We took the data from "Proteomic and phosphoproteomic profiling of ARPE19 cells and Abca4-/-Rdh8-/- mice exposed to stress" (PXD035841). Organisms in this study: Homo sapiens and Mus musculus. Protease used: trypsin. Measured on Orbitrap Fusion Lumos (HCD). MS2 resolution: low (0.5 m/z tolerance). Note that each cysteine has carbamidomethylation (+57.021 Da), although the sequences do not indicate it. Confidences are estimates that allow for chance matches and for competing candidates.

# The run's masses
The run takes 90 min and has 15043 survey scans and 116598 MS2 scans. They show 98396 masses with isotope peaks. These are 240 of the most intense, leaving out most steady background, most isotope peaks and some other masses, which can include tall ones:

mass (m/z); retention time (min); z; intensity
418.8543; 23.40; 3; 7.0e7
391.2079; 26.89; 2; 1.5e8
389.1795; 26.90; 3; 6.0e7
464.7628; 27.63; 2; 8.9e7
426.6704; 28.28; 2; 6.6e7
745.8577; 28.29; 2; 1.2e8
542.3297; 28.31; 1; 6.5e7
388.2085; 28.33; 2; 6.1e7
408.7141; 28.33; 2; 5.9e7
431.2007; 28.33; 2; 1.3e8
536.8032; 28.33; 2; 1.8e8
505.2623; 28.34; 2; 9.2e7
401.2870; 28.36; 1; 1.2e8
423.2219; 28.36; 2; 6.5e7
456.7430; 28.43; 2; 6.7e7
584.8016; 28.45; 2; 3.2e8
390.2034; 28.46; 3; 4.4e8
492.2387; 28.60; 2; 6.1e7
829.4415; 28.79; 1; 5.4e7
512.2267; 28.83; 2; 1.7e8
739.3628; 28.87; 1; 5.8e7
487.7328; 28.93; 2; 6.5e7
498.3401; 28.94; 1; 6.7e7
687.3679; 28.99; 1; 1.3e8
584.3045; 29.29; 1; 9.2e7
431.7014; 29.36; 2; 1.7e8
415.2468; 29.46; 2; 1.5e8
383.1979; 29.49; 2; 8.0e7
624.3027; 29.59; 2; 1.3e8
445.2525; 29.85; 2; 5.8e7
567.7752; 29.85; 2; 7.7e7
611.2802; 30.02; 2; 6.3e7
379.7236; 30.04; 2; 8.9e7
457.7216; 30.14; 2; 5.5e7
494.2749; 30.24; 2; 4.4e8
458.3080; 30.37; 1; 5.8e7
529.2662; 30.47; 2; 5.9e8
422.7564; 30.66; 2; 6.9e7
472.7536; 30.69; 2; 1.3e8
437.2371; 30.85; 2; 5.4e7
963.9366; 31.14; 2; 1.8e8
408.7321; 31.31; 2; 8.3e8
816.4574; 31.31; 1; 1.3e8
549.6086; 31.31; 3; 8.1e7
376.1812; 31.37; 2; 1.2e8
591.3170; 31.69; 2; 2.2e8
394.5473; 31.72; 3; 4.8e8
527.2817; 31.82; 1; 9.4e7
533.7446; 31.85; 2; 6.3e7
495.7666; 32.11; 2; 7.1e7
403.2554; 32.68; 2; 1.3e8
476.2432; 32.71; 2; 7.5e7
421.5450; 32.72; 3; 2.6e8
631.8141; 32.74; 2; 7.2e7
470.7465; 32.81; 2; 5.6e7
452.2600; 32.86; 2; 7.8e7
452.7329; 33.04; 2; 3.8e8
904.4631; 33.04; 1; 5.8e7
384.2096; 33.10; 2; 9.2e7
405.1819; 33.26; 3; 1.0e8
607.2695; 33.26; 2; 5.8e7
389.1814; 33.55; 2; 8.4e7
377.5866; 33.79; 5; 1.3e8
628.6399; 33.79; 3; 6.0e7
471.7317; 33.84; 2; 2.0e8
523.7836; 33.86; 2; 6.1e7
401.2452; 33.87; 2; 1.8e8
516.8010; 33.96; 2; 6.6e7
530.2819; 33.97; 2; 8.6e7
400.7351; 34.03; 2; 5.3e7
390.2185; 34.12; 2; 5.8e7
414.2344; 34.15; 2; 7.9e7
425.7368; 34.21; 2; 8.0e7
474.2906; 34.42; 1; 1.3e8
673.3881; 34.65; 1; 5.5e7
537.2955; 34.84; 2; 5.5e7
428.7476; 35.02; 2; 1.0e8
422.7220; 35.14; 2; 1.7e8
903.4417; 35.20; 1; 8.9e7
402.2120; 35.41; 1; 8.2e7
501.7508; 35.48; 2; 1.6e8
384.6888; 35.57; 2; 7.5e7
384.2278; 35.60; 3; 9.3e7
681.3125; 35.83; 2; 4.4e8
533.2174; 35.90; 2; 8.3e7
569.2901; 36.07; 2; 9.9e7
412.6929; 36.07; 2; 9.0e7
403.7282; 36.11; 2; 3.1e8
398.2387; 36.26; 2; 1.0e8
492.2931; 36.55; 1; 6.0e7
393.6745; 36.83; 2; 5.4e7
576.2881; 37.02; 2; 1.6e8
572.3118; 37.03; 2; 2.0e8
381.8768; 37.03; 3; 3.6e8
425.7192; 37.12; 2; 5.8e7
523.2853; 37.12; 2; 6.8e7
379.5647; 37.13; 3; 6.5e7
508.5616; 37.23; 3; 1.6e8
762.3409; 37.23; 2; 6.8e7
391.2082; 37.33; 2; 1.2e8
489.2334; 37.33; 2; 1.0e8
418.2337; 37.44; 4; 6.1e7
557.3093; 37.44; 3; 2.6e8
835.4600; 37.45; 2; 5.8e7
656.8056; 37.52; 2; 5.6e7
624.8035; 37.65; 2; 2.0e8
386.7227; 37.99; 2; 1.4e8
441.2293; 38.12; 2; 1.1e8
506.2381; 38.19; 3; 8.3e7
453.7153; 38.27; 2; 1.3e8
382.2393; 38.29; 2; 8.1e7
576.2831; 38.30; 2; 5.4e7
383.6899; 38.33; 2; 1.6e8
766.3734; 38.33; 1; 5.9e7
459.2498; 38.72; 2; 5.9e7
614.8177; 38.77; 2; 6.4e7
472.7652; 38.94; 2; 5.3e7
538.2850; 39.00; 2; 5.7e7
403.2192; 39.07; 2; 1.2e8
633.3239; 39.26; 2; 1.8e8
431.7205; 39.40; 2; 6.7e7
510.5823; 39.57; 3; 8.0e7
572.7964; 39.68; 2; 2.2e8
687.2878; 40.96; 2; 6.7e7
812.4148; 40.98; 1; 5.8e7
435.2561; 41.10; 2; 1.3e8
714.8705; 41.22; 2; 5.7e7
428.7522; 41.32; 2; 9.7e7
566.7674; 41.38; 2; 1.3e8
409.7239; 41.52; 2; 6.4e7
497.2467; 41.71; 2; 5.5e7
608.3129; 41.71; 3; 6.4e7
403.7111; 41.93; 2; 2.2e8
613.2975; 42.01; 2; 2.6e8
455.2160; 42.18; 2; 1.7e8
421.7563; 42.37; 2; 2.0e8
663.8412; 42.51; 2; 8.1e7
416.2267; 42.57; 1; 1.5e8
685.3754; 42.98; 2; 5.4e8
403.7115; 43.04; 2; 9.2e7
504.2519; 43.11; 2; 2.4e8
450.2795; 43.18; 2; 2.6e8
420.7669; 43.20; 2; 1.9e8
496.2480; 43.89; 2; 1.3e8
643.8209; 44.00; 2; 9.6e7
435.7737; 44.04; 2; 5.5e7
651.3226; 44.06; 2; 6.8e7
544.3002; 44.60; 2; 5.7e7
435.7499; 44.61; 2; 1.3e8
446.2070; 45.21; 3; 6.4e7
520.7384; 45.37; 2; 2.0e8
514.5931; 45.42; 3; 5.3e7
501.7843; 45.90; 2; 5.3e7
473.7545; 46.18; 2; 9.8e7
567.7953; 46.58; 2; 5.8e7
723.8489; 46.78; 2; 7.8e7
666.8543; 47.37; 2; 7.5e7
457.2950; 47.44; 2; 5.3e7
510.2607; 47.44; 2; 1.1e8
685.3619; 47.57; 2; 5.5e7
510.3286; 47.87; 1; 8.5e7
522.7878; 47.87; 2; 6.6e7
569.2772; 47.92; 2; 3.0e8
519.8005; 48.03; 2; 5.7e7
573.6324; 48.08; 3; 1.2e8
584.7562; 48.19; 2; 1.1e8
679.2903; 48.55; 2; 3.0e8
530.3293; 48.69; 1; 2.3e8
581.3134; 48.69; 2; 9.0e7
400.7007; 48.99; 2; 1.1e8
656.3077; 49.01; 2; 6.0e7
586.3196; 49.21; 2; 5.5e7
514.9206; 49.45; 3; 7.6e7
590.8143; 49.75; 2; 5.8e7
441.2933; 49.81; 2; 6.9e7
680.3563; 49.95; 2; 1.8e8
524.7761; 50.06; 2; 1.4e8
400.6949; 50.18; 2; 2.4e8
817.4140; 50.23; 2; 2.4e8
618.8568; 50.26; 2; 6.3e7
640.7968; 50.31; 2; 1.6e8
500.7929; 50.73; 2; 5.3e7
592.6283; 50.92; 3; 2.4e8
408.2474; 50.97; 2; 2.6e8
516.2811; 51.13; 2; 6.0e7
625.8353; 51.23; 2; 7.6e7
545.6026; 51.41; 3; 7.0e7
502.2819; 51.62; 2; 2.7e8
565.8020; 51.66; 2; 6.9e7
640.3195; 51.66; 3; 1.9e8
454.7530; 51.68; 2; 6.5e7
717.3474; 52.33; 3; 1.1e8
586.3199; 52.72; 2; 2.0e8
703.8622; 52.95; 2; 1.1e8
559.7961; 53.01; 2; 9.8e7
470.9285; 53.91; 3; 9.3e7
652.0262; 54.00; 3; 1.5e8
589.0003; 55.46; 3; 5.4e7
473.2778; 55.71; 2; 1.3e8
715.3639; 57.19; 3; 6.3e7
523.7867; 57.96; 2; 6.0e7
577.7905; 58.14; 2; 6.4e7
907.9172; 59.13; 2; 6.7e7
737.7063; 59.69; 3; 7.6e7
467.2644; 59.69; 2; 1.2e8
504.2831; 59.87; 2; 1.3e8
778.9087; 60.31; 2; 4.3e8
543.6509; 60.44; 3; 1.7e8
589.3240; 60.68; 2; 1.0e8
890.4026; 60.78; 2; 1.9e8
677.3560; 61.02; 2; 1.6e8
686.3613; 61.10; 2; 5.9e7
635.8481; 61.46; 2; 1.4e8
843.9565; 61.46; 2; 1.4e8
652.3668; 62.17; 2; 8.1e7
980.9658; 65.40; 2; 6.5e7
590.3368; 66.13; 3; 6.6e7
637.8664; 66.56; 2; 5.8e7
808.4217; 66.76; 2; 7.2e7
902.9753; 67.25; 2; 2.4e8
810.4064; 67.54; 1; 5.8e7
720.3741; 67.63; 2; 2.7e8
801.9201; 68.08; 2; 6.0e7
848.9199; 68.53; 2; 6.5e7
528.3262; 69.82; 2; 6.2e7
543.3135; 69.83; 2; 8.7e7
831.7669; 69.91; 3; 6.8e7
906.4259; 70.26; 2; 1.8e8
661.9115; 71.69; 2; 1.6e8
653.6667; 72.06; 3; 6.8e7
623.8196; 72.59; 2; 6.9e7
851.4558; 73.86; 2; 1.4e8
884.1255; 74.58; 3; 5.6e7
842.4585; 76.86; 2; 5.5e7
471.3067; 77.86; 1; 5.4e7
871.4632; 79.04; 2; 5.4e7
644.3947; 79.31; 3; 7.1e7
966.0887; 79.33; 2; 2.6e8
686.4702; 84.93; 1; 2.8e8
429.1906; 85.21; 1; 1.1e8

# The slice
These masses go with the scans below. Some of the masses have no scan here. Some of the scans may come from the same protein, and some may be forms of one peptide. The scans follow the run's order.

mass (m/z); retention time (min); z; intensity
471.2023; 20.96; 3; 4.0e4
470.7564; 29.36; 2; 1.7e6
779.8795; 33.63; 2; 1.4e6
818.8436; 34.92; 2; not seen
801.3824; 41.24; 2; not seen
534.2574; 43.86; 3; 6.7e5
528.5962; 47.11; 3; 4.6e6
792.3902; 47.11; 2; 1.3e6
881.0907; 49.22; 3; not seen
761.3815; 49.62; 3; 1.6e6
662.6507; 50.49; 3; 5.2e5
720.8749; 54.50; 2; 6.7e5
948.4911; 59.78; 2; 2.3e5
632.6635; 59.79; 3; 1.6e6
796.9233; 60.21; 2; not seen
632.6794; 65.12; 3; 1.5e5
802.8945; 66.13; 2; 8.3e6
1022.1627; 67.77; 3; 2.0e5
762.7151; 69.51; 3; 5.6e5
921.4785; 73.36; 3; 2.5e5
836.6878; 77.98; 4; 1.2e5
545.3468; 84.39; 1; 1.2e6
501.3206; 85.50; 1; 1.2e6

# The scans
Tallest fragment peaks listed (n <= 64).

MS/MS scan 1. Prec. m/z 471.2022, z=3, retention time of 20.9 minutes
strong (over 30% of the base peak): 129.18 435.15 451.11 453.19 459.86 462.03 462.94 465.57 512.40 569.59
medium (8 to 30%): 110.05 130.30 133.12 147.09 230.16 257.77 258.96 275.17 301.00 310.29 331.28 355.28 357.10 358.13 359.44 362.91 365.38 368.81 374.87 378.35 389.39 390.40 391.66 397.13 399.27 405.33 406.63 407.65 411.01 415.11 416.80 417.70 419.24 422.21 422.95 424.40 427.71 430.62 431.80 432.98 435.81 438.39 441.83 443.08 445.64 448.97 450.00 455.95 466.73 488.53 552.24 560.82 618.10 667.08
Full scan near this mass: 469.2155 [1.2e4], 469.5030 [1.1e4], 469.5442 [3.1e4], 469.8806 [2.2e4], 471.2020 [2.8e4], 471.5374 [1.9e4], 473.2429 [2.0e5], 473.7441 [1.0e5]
Plausible peptides:
1. CNNPNGHGHNYK | 0.99
From: 6-pyruvoyl tetrahydrobiopterin synthase (Pts, Q9R1Z7)
Ions assigned: y1 at 147.09, y2 at 310.29, y3 at 424.40, y6^2 at 378.35, y9^2 at 512.40, y10^2 at 569.59, b2 at 275.17, y1-18 at 129.18, a1 at 133.12, precursor-18^3 at 465.57, immonium H at 110.05

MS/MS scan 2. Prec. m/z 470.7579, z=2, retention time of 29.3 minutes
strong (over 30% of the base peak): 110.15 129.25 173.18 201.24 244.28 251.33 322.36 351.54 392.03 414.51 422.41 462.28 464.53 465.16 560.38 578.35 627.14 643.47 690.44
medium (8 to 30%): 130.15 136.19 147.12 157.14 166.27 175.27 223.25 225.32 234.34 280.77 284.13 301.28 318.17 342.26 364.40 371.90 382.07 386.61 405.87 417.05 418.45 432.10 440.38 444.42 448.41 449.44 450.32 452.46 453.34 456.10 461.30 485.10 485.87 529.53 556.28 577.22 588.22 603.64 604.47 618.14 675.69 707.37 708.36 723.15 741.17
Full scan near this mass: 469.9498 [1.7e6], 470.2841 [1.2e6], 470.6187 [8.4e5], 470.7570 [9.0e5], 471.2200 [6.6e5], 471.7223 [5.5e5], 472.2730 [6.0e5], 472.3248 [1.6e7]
Plausible peptides: unknown

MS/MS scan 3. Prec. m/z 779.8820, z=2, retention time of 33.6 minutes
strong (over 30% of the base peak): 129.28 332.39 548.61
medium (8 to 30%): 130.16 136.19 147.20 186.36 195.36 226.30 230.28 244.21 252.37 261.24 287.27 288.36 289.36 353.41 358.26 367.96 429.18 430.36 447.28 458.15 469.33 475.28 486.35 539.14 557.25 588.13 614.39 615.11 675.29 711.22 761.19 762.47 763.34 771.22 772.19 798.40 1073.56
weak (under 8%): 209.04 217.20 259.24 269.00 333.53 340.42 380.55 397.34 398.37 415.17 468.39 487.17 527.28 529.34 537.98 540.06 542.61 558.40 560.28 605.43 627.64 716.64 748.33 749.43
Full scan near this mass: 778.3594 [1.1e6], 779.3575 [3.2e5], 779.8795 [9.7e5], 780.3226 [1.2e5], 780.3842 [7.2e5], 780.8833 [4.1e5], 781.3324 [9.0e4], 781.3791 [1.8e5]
Plausible peptides:
1. KTGQAAGFSYTDANK | 0.99
From: Cytochrome c, somatic (Cycs, P62897)
Ions assigned: y1 at 147.20, y2 at 261.24, y3 at 332.39, y4 at 447.28, y7 at 798.40, y10 at 1073.56, b2 at 230.28, b3 at 287.27, b4 at 415.17, b5 at 486.35, b6 at 557.25, b7 at 614.39, y1-18 at 129.28, y2-17 at 244.21, y4-18 at 429.18, b4-18 at 397.34, b4-17 at 398.37, b5-18 at 468.39, b5-17 at 469.33, a3 at 259.24, a6 at 529.34, precursor-18^2 at 771.22, immonium Y at 136.19, b6+i at 558.40

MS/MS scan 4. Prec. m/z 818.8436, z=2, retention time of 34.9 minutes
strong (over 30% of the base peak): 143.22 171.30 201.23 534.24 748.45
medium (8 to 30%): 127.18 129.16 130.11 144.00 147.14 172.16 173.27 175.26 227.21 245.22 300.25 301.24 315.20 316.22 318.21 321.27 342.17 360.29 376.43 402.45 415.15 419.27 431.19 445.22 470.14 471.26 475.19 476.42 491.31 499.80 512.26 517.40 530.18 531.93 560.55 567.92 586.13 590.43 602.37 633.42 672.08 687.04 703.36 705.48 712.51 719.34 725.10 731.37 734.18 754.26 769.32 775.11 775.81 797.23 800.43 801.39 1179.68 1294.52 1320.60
Plausible peptides:
1. VAEDDEDDDVDTK(carb)K | 0.90
From: Prothymosin alpha (Ptma, P26350)
Ions assigned: y1 at 147.14, y2 at 318.21, y3 at 419.27, y4 at 534.24, y5 at 633.42, y6 at 748.45, y13^2 at 769.32, b2 at 171.30, b4 at 415.15, b5 at 530.18, y1-18 at 129.16, y6-17 at 731.37, b5-18 at 512.26, a2 at 143.22, b3 or y2-18 at 300.25

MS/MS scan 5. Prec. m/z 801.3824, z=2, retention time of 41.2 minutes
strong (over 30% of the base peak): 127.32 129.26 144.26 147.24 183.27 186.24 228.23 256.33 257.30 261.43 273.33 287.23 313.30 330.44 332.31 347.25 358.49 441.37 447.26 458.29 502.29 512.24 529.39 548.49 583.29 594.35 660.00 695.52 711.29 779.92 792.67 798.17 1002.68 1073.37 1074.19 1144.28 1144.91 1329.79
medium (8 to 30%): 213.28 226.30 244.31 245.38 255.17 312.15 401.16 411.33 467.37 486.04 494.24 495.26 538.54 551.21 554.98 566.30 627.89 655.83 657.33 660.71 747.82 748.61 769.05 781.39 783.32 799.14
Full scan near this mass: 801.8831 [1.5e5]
Compared with scan 3, this peptide measures about 43.00 Da heavier. The peaks in common include scan 3's y1, y2, y3, y4 and y10. Shifted by that mass: that scan's b2 to 273.33, b3 to 330.44, b4 to 458.29, b5 to 529.39, b7 to 657.33.
Plausible peptides:
1. K(carb)TGQAAGFSYTDANK | 0.85
2. other | 0.15
From: Cytochrome c, somatic (Cycs, P62897)
Ions assigned: y1 at 147.24, y2 at 261.43, y3 at 332.31, y4 at 447.26, y5 at 548.49, y6 at 711.29, y9 at 1002.68, y10 at 1073.37, y11 at 1144.91, y13 at 1329.79, b2 at 273.33, b3 at 330.44, b4 at 458.29, b5 at 529.39, b7 at 657.33, y1-18 at 129.26, y2-17 at 244.31, y7-17 at 781.39, b2-18 at 255.17, b2-17 at 256.33, b3-18 at 312.15, b3-17 at 313.30, b4-17 at 441.37, a1 at 144.26, a2 at 245.38, precursor-18^2 at 792.67, y10+i at 1074.19

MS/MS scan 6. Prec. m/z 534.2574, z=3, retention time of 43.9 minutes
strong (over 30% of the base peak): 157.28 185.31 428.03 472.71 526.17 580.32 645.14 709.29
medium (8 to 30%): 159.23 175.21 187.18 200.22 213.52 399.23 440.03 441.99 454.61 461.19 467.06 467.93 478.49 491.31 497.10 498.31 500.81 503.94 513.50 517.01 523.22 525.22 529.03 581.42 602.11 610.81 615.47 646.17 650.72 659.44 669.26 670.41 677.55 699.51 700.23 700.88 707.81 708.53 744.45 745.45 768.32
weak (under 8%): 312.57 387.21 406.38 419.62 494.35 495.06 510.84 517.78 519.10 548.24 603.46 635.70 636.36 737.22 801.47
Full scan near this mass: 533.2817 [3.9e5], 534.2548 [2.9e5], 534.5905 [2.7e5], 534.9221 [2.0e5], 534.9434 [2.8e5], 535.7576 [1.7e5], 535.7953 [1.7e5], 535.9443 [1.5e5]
Plausible peptides:
1. LAQEN(deam)GWGVM(ox)VSHR | 0.90
From: Gamma-enolase (Eno2, P17183)
Ions assigned: y1 at 175.21, y3 at 399.23, y3^2 at 200.22, y4 at 498.31, y6 at 744.45, y7 at 801.47, y8^2 at 494.35, y10^2 at 580.32, y10^3 at 387.21, y12^2 at 709.29, b2 at 185.31, b11^2 at 602.11, y11^2 or b12^2 at 645.14, immonium W at 159.23, y6+i at 745.45

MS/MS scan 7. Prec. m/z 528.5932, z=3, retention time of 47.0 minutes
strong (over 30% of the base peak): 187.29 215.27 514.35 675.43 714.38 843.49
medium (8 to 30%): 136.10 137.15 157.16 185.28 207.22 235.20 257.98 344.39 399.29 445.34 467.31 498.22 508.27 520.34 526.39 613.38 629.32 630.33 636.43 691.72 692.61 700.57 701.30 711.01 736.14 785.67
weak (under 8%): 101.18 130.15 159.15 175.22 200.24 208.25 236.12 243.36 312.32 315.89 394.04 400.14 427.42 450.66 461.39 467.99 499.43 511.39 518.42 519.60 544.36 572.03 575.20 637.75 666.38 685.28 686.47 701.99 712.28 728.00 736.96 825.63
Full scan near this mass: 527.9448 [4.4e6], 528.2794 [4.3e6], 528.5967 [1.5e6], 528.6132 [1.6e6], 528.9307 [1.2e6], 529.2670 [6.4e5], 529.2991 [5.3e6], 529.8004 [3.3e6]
Relative to scan 6, the neutral mass is about 16.99 Da lighter. The peaks in common include that scan's b2, y1, y3, y3^2 and y4. Shifted by that mass, divided by the ion's charge: scan 6's y10^2 to 572.03, y12^2 to 700.57.
Plausible peptides:
1. LAQENGWGVMVSHR | 0.90
From: Gamma-enolase (Eno2, P17183)
Ions assigned: y1 at 175.22, y2 at 312.32, y3 at 399.29, y3^2 at 200.24, y4 at 498.22, y5 at 629.32, y7 at 785.67, y10^2 at 572.03, y11^2 at 636.43, y12^2 at 700.57, y13^2 at 736.14, b2 at 185.28, b6 at 613.38, immonium W at 159.15, y5+i at 630.33

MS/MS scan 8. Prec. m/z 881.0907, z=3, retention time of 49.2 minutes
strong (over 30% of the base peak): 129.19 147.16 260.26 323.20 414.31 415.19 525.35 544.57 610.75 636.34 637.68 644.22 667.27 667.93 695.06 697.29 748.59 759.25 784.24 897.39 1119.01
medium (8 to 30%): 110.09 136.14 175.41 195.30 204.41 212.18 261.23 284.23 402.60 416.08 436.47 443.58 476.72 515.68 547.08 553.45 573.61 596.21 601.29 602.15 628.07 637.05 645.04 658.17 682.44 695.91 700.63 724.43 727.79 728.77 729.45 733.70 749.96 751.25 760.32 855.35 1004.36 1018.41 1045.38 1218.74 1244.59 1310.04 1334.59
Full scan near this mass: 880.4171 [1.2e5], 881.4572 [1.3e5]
Plausible peptides:
1. IRGPEESQPPQLYAAEDDETPAAR via the M+1 peak | 0.80
2. IRGPEESQPPQ(deam)LYAAEDDETPAAR | 0.10
3. other | 0.10
From: Exosome complex component MTR3 (Exosc6, Q8BTW3)
Ions assigned for the first candidate: y4 at 414.31, y6 at 644.22, y7 at 759.25, b5 at 553.45, b6 at 682.44, b8 at 897.39, b11^2 at 610.75, b12^2 at 667.27, b13^2 at 748.59, b14^2 at 784.24, b7-18 at 751.25, immonium Y at 136.14, y6+i at 645.04, y7+i at 760.32

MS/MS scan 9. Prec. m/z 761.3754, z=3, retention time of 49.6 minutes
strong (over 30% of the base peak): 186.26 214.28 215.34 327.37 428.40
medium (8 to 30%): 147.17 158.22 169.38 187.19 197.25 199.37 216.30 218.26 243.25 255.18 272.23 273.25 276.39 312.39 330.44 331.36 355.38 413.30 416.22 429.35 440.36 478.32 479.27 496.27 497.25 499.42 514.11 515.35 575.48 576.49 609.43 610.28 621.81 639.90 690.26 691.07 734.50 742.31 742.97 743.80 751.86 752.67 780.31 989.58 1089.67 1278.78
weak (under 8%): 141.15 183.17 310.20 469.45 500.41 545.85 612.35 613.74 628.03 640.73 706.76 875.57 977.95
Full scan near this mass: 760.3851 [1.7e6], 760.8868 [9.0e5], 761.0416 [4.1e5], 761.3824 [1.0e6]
Plausible peptides:
1. SNLNTSGKTTSSTDGPKFPGDK(carb) | 0.10
2. MQSAPLEQPAKRPRCDGSPR via the M+1 peak | 0.10
3. SNLNTSGKTTSSTDGPK(carb)FPGDK | 0.05
4. other | 0.75
From: CCR4-NOT transcription complex subunit 2 (CNOT2, Q9NZN8, Homo sapiens), if the peptide is right
Ions assigned for the first candidate: y6 at 734.50, y7^2 at 416.22, y12 at 1278.78, y12^2 at 639.90, y13^2 at 690.26, b20^2 at 989.58, a9 at 875.57

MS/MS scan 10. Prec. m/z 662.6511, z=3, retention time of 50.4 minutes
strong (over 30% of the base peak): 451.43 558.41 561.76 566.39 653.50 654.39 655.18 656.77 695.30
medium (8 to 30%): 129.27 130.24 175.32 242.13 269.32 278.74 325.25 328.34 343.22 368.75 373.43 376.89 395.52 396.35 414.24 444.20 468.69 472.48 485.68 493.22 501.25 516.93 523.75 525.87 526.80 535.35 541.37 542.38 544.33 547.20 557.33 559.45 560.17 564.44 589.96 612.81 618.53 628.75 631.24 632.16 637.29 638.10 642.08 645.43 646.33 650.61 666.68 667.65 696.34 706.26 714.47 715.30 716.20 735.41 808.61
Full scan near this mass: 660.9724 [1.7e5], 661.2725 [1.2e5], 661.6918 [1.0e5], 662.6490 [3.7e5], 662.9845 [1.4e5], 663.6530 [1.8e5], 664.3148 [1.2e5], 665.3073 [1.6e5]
Plausible peptides:
1. KWENPPPSNAGLEDFER | 0.99
From: cAMP-dependent protein kinase catalytic subunit beta (Prkacb, P68181)
Ions assigned: y1 at 175.32, y3 at 451.43, y4 at 566.39, y5 at 695.30, y6 at 808.61, y12^2 at 666.68, y13^2 at 715.30, b3 at 444.20, b4 at 558.41, b5^2 at 328.34, b6^2 at 376.89, b10^2 at 561.76, b11^2 at 589.96, b4-17 at 541.37, y9^2 or b9^2 at 525.87, precursor-18^3 at 656.77, b4+i at 559.45, y5+i at 696.34

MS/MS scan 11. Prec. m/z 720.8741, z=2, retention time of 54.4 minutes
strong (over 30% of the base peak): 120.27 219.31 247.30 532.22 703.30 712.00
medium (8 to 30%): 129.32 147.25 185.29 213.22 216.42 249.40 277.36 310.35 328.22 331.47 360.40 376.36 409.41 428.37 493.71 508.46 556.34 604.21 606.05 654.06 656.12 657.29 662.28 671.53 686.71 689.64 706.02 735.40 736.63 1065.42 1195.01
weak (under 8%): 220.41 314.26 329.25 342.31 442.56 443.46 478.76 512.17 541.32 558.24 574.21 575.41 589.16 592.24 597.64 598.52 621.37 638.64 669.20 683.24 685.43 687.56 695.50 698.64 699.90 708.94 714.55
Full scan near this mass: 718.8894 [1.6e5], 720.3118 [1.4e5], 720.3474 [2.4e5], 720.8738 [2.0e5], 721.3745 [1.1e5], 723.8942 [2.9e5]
Plausible peptides:
1. VFETDNNIVVYK | 0.99
From: 6-pyruvoyl tetrahydrobiopterin synthase (Pts, Q9R1Z7)
Ions assigned: y1 at 147.25, y2 at 310.35, y3 at 409.41, y4 at 508.46, y11^2 at 671.53, b2 at 247.30, b3 at 376.36, y1-18 at 129.32, a2 at 219.31, precursor-18^2 at 712.00, immonium F at 120.27

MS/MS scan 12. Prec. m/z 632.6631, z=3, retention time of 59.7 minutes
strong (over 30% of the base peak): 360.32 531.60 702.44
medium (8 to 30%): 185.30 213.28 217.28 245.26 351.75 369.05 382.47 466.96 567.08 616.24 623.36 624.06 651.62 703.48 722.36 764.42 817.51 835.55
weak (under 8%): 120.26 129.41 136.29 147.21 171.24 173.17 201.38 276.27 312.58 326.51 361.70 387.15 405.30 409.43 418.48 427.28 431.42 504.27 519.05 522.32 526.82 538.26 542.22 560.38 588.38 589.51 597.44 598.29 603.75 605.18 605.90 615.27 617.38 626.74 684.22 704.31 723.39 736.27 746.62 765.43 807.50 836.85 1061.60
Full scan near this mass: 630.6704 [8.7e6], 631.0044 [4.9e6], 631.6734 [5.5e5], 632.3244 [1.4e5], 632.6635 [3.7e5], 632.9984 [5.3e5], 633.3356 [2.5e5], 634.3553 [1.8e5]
Plausible peptides:
1. IGLHTELAPFDPTVEEK | 0.99
From: Secretoglobin family 2B member 2 (Scgb2b2, Q6UGQ3)
Ions assigned: y1 at 147.21, y2 at 276.27, y3 at 405.30, y6 at 702.44, y6^2 at 351.75, y7 at 817.51, y9^2 at 531.60, y10^2 at 567.08, b2 at 171.24, b6 at 651.62, b7 at 764.42, b8 at 835.55, b8^2 at 418.48, b9^2 at 466.96, y5-17 at 588.38, y11^2 or a6 at 623.36, immonium F at 120.26, y6+i at 703.48, b7+i at 765.43

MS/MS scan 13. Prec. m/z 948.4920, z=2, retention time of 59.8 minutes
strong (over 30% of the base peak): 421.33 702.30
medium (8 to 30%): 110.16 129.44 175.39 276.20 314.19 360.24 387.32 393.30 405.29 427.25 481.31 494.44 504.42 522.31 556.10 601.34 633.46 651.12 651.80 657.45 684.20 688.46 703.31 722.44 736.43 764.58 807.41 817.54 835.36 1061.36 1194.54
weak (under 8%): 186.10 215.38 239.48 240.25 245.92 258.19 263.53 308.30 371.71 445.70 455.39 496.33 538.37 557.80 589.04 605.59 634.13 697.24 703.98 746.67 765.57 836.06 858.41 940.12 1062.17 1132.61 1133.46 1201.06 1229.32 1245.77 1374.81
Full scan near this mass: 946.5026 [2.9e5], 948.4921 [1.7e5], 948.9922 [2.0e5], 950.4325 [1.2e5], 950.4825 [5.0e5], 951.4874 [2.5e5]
Same neutral mass as scan 12, at another charge and at about the same time. Recurring here: scan 12's b7, b8, y2, y3 and y6.
Plausible peptides:
1. IGLHTELAPFDPTVEEK | 0.99
From: Secretoglobin family 2B member 2 (Scgb2b2, Q6UGQ3)
Ions assigned: y2 at 276.20, y3 at 405.29, y5 at 605.59, y6 at 702.30, y9 at 1061.36, y10 at 1132.61, y11 at 1245.77, b4 at 421.33, b5 at 522.31, b7 at 764.58, b8 at 835.36, b11 at 1194.54, y2-18 at 258.19, y3-18 at 387.32, b6-18 at 633.46, a4 at 393.30, a5 at 494.44, a7 at 736.43, y4 or b5-18 at 504.42, y7 or b8-18 at 817.54, immonium H at 110.16, y6+i at 703.31, b7+i at 765.57, y9+i at 1062.17, y10+i at 1133.46

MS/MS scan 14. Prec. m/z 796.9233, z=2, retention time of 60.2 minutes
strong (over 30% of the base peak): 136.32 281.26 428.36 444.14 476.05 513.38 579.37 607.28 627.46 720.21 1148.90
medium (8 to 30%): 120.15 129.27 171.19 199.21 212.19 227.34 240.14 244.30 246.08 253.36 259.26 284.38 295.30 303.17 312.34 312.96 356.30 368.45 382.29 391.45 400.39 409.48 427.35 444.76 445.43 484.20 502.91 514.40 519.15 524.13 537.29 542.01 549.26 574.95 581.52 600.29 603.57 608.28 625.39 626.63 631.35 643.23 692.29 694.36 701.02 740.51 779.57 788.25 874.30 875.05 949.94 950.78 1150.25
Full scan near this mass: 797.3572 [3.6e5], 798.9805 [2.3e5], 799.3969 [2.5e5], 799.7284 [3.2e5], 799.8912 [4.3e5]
Plausible peptides:
1. EGSGNPTPLINPLAGR | 0.90
From: CCR4-NOT transcription complex subunit 2 (CNOT2, Q9NZN8, Homo sapiens)
Ions assigned: y5 at 513.38, y6 at 627.46, y9 at 950.78, y9^2 at 476.05, y11 at 1148.90, y11^2 at 574.95, b5 at 445.43, b7 at 643.23, b5-17 at 428.36, b7-18 at 625.39, y3 or a4 at 303.17, b5-18 or y8^2 at 427.35, y7 or b8 at 740.51, precursor-18^2 at 788.25

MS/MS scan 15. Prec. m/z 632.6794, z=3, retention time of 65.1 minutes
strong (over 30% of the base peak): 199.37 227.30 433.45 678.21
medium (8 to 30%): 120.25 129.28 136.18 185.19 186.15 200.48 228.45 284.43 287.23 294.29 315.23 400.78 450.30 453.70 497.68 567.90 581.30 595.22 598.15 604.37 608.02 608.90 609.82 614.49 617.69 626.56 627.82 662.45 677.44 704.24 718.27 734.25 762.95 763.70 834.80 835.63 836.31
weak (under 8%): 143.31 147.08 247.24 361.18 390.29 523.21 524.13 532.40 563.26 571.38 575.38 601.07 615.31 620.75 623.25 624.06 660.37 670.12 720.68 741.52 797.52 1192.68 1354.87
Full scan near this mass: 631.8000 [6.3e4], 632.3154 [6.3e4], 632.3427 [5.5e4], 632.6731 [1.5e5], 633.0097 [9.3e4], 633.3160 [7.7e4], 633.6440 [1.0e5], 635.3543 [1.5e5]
Plausible peptides:
1. ILGSGIYSSSVLHGMVFK via the M+1 peak | 0.90
From: T-complex protein 1 subunit theta (Cct8, P42932)
Ions assigned: y1 at 147.08, y2 at 294.29, y5 at 581.30, y6 at 718.27, y12 at 1354.87, y12^2 at 678.21, y13^2 at 734.25, y14^2 at 762.95, y16^2 at 834.80, b2 at 227.30, b3 at 284.43, b7 at 704.24, y1-18 at 129.28, y5-18 at 563.26, y15-18^2 at 797.52, b14-18^2 at 677.44, a2 at 199.37, precursor-18^3 at 626.56, immonium F at 120.25, immonium Y at 136.18

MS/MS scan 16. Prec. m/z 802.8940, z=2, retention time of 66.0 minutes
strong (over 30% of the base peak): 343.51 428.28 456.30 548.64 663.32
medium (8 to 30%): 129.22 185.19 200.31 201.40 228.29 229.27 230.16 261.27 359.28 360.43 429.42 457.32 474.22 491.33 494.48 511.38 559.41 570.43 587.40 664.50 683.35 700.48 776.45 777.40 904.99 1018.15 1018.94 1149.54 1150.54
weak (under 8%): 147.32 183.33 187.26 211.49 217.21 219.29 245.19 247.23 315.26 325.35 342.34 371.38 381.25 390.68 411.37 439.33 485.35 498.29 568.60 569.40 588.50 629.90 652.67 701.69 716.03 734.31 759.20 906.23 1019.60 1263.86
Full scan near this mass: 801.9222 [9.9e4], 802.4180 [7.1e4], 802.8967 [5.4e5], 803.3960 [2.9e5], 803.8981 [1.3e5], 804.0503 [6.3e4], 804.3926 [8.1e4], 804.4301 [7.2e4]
Plausible peptides:
1. LDNLMLELDGTENK | 0.99
From: Gamma-enolase (Eno2, P17183)
Ions assigned: y1 at 147.32, y2 at 261.27, y4 at 491.33, y6 at 663.32, y7 at 776.45, y10 at 1149.54, b2 at 229.27, b3 at 343.51, b4 at 456.30, b5 at 587.40, b6 at 700.48, y1-18 at 129.22, b3-18 at 325.35, b4-17 at 439.33, b5-18 at 569.40, b5-17 at 570.43, b6-17 at 683.35, a3 at 315.26, a4 at 428.28, a5 at 559.41, b4+i at 457.32, b5+i at 588.50, y6+i at 664.50, y7+i at 777.40

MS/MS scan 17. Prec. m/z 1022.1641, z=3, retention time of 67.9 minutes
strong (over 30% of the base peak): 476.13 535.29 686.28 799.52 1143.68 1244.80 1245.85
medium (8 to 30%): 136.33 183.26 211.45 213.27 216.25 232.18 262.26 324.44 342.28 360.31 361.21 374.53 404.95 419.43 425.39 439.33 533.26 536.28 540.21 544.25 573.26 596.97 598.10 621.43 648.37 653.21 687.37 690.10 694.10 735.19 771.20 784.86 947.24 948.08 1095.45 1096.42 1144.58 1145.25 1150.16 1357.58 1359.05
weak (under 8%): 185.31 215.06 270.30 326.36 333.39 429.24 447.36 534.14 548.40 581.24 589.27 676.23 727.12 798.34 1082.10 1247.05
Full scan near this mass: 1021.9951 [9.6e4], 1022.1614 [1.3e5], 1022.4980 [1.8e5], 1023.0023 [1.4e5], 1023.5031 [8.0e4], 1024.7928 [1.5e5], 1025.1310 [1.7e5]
Plausible peptides:
1. THTLQLANTDPLYPDFSTTANNICIDK via the M+1 peak | 0.50
2. other | 0.50
From: N-acetylgalactosamine kinase (Galk2, Q68FH4), if the peptide is right
Ions assigned: y2 at 262.26, y4 at 535.29, y5 at 648.37, y8 at 947.24, y14^2 at 798.34, y20^2 at 1150.16, b5 at 581.24, b10 at 1095.45, b10^2 at 548.40, b11^2 at 596.97, b12^2 at 653.21, b13^2 at 735.19, b6-18 at 676.23, y4+i at 536.28, b10+i at 1096.42

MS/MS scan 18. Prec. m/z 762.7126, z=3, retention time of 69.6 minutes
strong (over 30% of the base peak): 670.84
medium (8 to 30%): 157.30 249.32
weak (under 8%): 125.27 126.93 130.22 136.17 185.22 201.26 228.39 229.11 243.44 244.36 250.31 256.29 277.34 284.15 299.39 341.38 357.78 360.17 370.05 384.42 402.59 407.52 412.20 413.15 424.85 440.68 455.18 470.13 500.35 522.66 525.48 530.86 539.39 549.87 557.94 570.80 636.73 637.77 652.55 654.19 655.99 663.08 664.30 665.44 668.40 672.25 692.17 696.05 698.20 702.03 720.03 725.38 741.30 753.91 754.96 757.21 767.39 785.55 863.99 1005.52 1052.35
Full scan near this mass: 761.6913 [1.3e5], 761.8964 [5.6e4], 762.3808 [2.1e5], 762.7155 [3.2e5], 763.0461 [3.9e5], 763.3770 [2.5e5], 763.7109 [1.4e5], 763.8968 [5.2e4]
Plausible peptides:
1. LYPWGVVEVEN(deam)PEHNDFLK | 0.40
2. LYPWGVVEVENPEHN(deam)DFLK | 0.30
3. LYPWGVVEVENPEHNDFLK via the M+1 peak | 0.25
From: Septin-2 (Septin2, P42208)
Ions assigned for the first candidate: y8^2 at 500.35, y9^2 at 557.94, y15^2 at 863.99, y17^3 at 670.84, b2 at 277.34, a2 at 249.32, immonium Y at 136.17

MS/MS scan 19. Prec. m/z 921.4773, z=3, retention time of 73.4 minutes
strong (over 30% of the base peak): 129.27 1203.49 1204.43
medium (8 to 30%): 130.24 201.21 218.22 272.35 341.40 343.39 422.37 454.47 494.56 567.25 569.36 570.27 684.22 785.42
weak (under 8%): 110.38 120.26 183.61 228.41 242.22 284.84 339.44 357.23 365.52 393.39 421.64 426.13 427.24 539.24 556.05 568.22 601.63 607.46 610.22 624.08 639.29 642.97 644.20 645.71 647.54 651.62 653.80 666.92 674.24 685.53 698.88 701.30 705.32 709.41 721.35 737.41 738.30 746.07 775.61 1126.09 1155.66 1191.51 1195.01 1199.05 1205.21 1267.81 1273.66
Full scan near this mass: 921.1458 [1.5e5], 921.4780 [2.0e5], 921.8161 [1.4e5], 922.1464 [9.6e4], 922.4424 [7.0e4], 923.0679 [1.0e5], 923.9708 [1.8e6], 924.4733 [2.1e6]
Plausible peptides:
1. DLKPEN(deam)LLIDHQGYIQVTDFGFAK | 0.45
2. DLKPENLLIDHQGYIQVTDFGFAK via the M+1 peak | 0.20
3. DLKPENLLIDHQGYIQ(deam)VTDFGFAK | 0.20
4. DLKPENLLIDHQ(deam)GYIQVTDFGFAK | 0.10
From: cAMP-dependent protein kinase catalytic subunit beta (Prkacb, P68181)
Ions assigned for the first candidate: y2 at 218.22, y4 at 422.37, y5 at 569.36, y6 at 684.22, y7 at 785.42, y7^2 at 393.39, y13^2 at 737.41, y21^2 at 1203.49, y22^2 at 1267.81, b3 at 357.23, b4 at 454.47, b12^2 at 709.41, y1-18 at 129.27, a2 or y2-17 at 201.21, immonium F at 120.26

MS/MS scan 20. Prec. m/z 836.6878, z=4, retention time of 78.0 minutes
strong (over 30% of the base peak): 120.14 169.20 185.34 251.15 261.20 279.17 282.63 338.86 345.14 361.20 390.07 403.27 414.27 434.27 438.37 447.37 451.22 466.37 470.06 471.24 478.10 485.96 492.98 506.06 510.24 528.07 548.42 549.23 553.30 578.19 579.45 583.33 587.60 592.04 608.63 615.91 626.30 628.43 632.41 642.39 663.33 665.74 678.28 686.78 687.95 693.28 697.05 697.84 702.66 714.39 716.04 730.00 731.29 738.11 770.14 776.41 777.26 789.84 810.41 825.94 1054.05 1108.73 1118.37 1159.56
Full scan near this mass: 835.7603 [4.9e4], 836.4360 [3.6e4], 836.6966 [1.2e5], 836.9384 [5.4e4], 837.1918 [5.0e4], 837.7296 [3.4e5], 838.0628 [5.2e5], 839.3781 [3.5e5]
Plausible peptides:
1. IAPALISSGISVVEQEKLDNLM(ox)LELDGTENK via the M+1 peak | 0.45
2. IAPALISSGISVVEQEKLDN(deam)LM(ox)LELDGTENK | 0.15
3. IAPALISSGISVVEQ(deam)EKLDNLM(ox)LELDGTENK | 0.10
4. IAPALISSGLSVVEQ(deam)EKLDNLM(ox)LELDGTENK | 0.10
5. other | 0.20
From: Gamma-enolase (Eno2, P17183)
Ions assigned for the first candidate: y2 at 261.20, y5 at 548.42, y6 at 663.33, y7 at 776.41, b5 at 466.37, b6 at 579.45

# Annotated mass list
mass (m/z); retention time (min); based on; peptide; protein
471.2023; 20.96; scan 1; CNNPNGHGHNYK; Pts
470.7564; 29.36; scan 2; no label; -
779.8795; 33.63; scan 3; KTGQAAGFSYTDANK; Cycs
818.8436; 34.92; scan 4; VAEDDEDDDVDTK(carb)K; Ptma
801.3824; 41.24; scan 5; K(carb)TGQAAGFSYTDANK; Cycs
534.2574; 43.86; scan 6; LAQEN(deam)GWGVM(ox)VSHR; Eno2
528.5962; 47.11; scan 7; LAQENGWGVMVSHR; Eno2
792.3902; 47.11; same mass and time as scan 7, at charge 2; LAQENGWGVMVSHR; Eno2
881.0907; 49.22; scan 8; IRGPEESQPPQLYAAEDDETPAAR via the M+1 peak (modification uncertain); Exosc6
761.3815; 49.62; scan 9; SNLNTSGKTTSSTDGPKFPGDK(carb) (only a guess); CNOT2, if the peptide is right
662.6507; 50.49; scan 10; KWENPPPSNAGLEDFER; Prkacb
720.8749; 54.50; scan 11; VFETDNNIVVYK; Pts
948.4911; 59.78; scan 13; IGLHTELAPFDPTVEEK; Scgb2b2
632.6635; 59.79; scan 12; IGLHTELAPFDPTVEEK; Scgb2b2
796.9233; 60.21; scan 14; EGSGNPTPLINPLAGR; CNOT2
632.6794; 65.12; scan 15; ILGSGIYSSSVLHGMVFK via the M+1 peak; Cct8
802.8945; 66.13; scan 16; LDNLMLELDGTENK; Eno2
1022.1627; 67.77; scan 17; THTLQLANTDPLYPDFSTTANNICIDK via the M+1 peak (uncertain); Galk2, if the peptide is right
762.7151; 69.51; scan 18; LYPWGVVEVEN(deam)PEHNDFLK (modification uncertain); Septin2
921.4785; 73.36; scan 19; DLKPEN(deam)LLIDHQGYIQVTDFGFAK (modification uncertain); Prkacb
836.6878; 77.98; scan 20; IAPALISSGISVVEQEKLDNLM(ox)LELDGTENK via the M+1 peak (modification uncertain); Eno2
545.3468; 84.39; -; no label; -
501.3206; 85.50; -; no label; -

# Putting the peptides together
- Scans 1 and 11: 2 peptides of 6-pyruvoyl tetrahydrobiopterin synthase (Pts, Q9R1Z7). These scans cover residues 42-53 and 131-142 of its 144 residues.
- Scans 6, 7, 16 and 20: 3 peptides of Gamma-enolase (Eno2, P17183). These scans cover residues 73-103 and 359-372 of its 434 residues.
- Scans 10 and 19: 2 peptides of cAMP-dependent protein kinase catalytic subunit beta (Prkacb, P68181). These scans cover residues 30-46 and 167-190 of its 351 residues.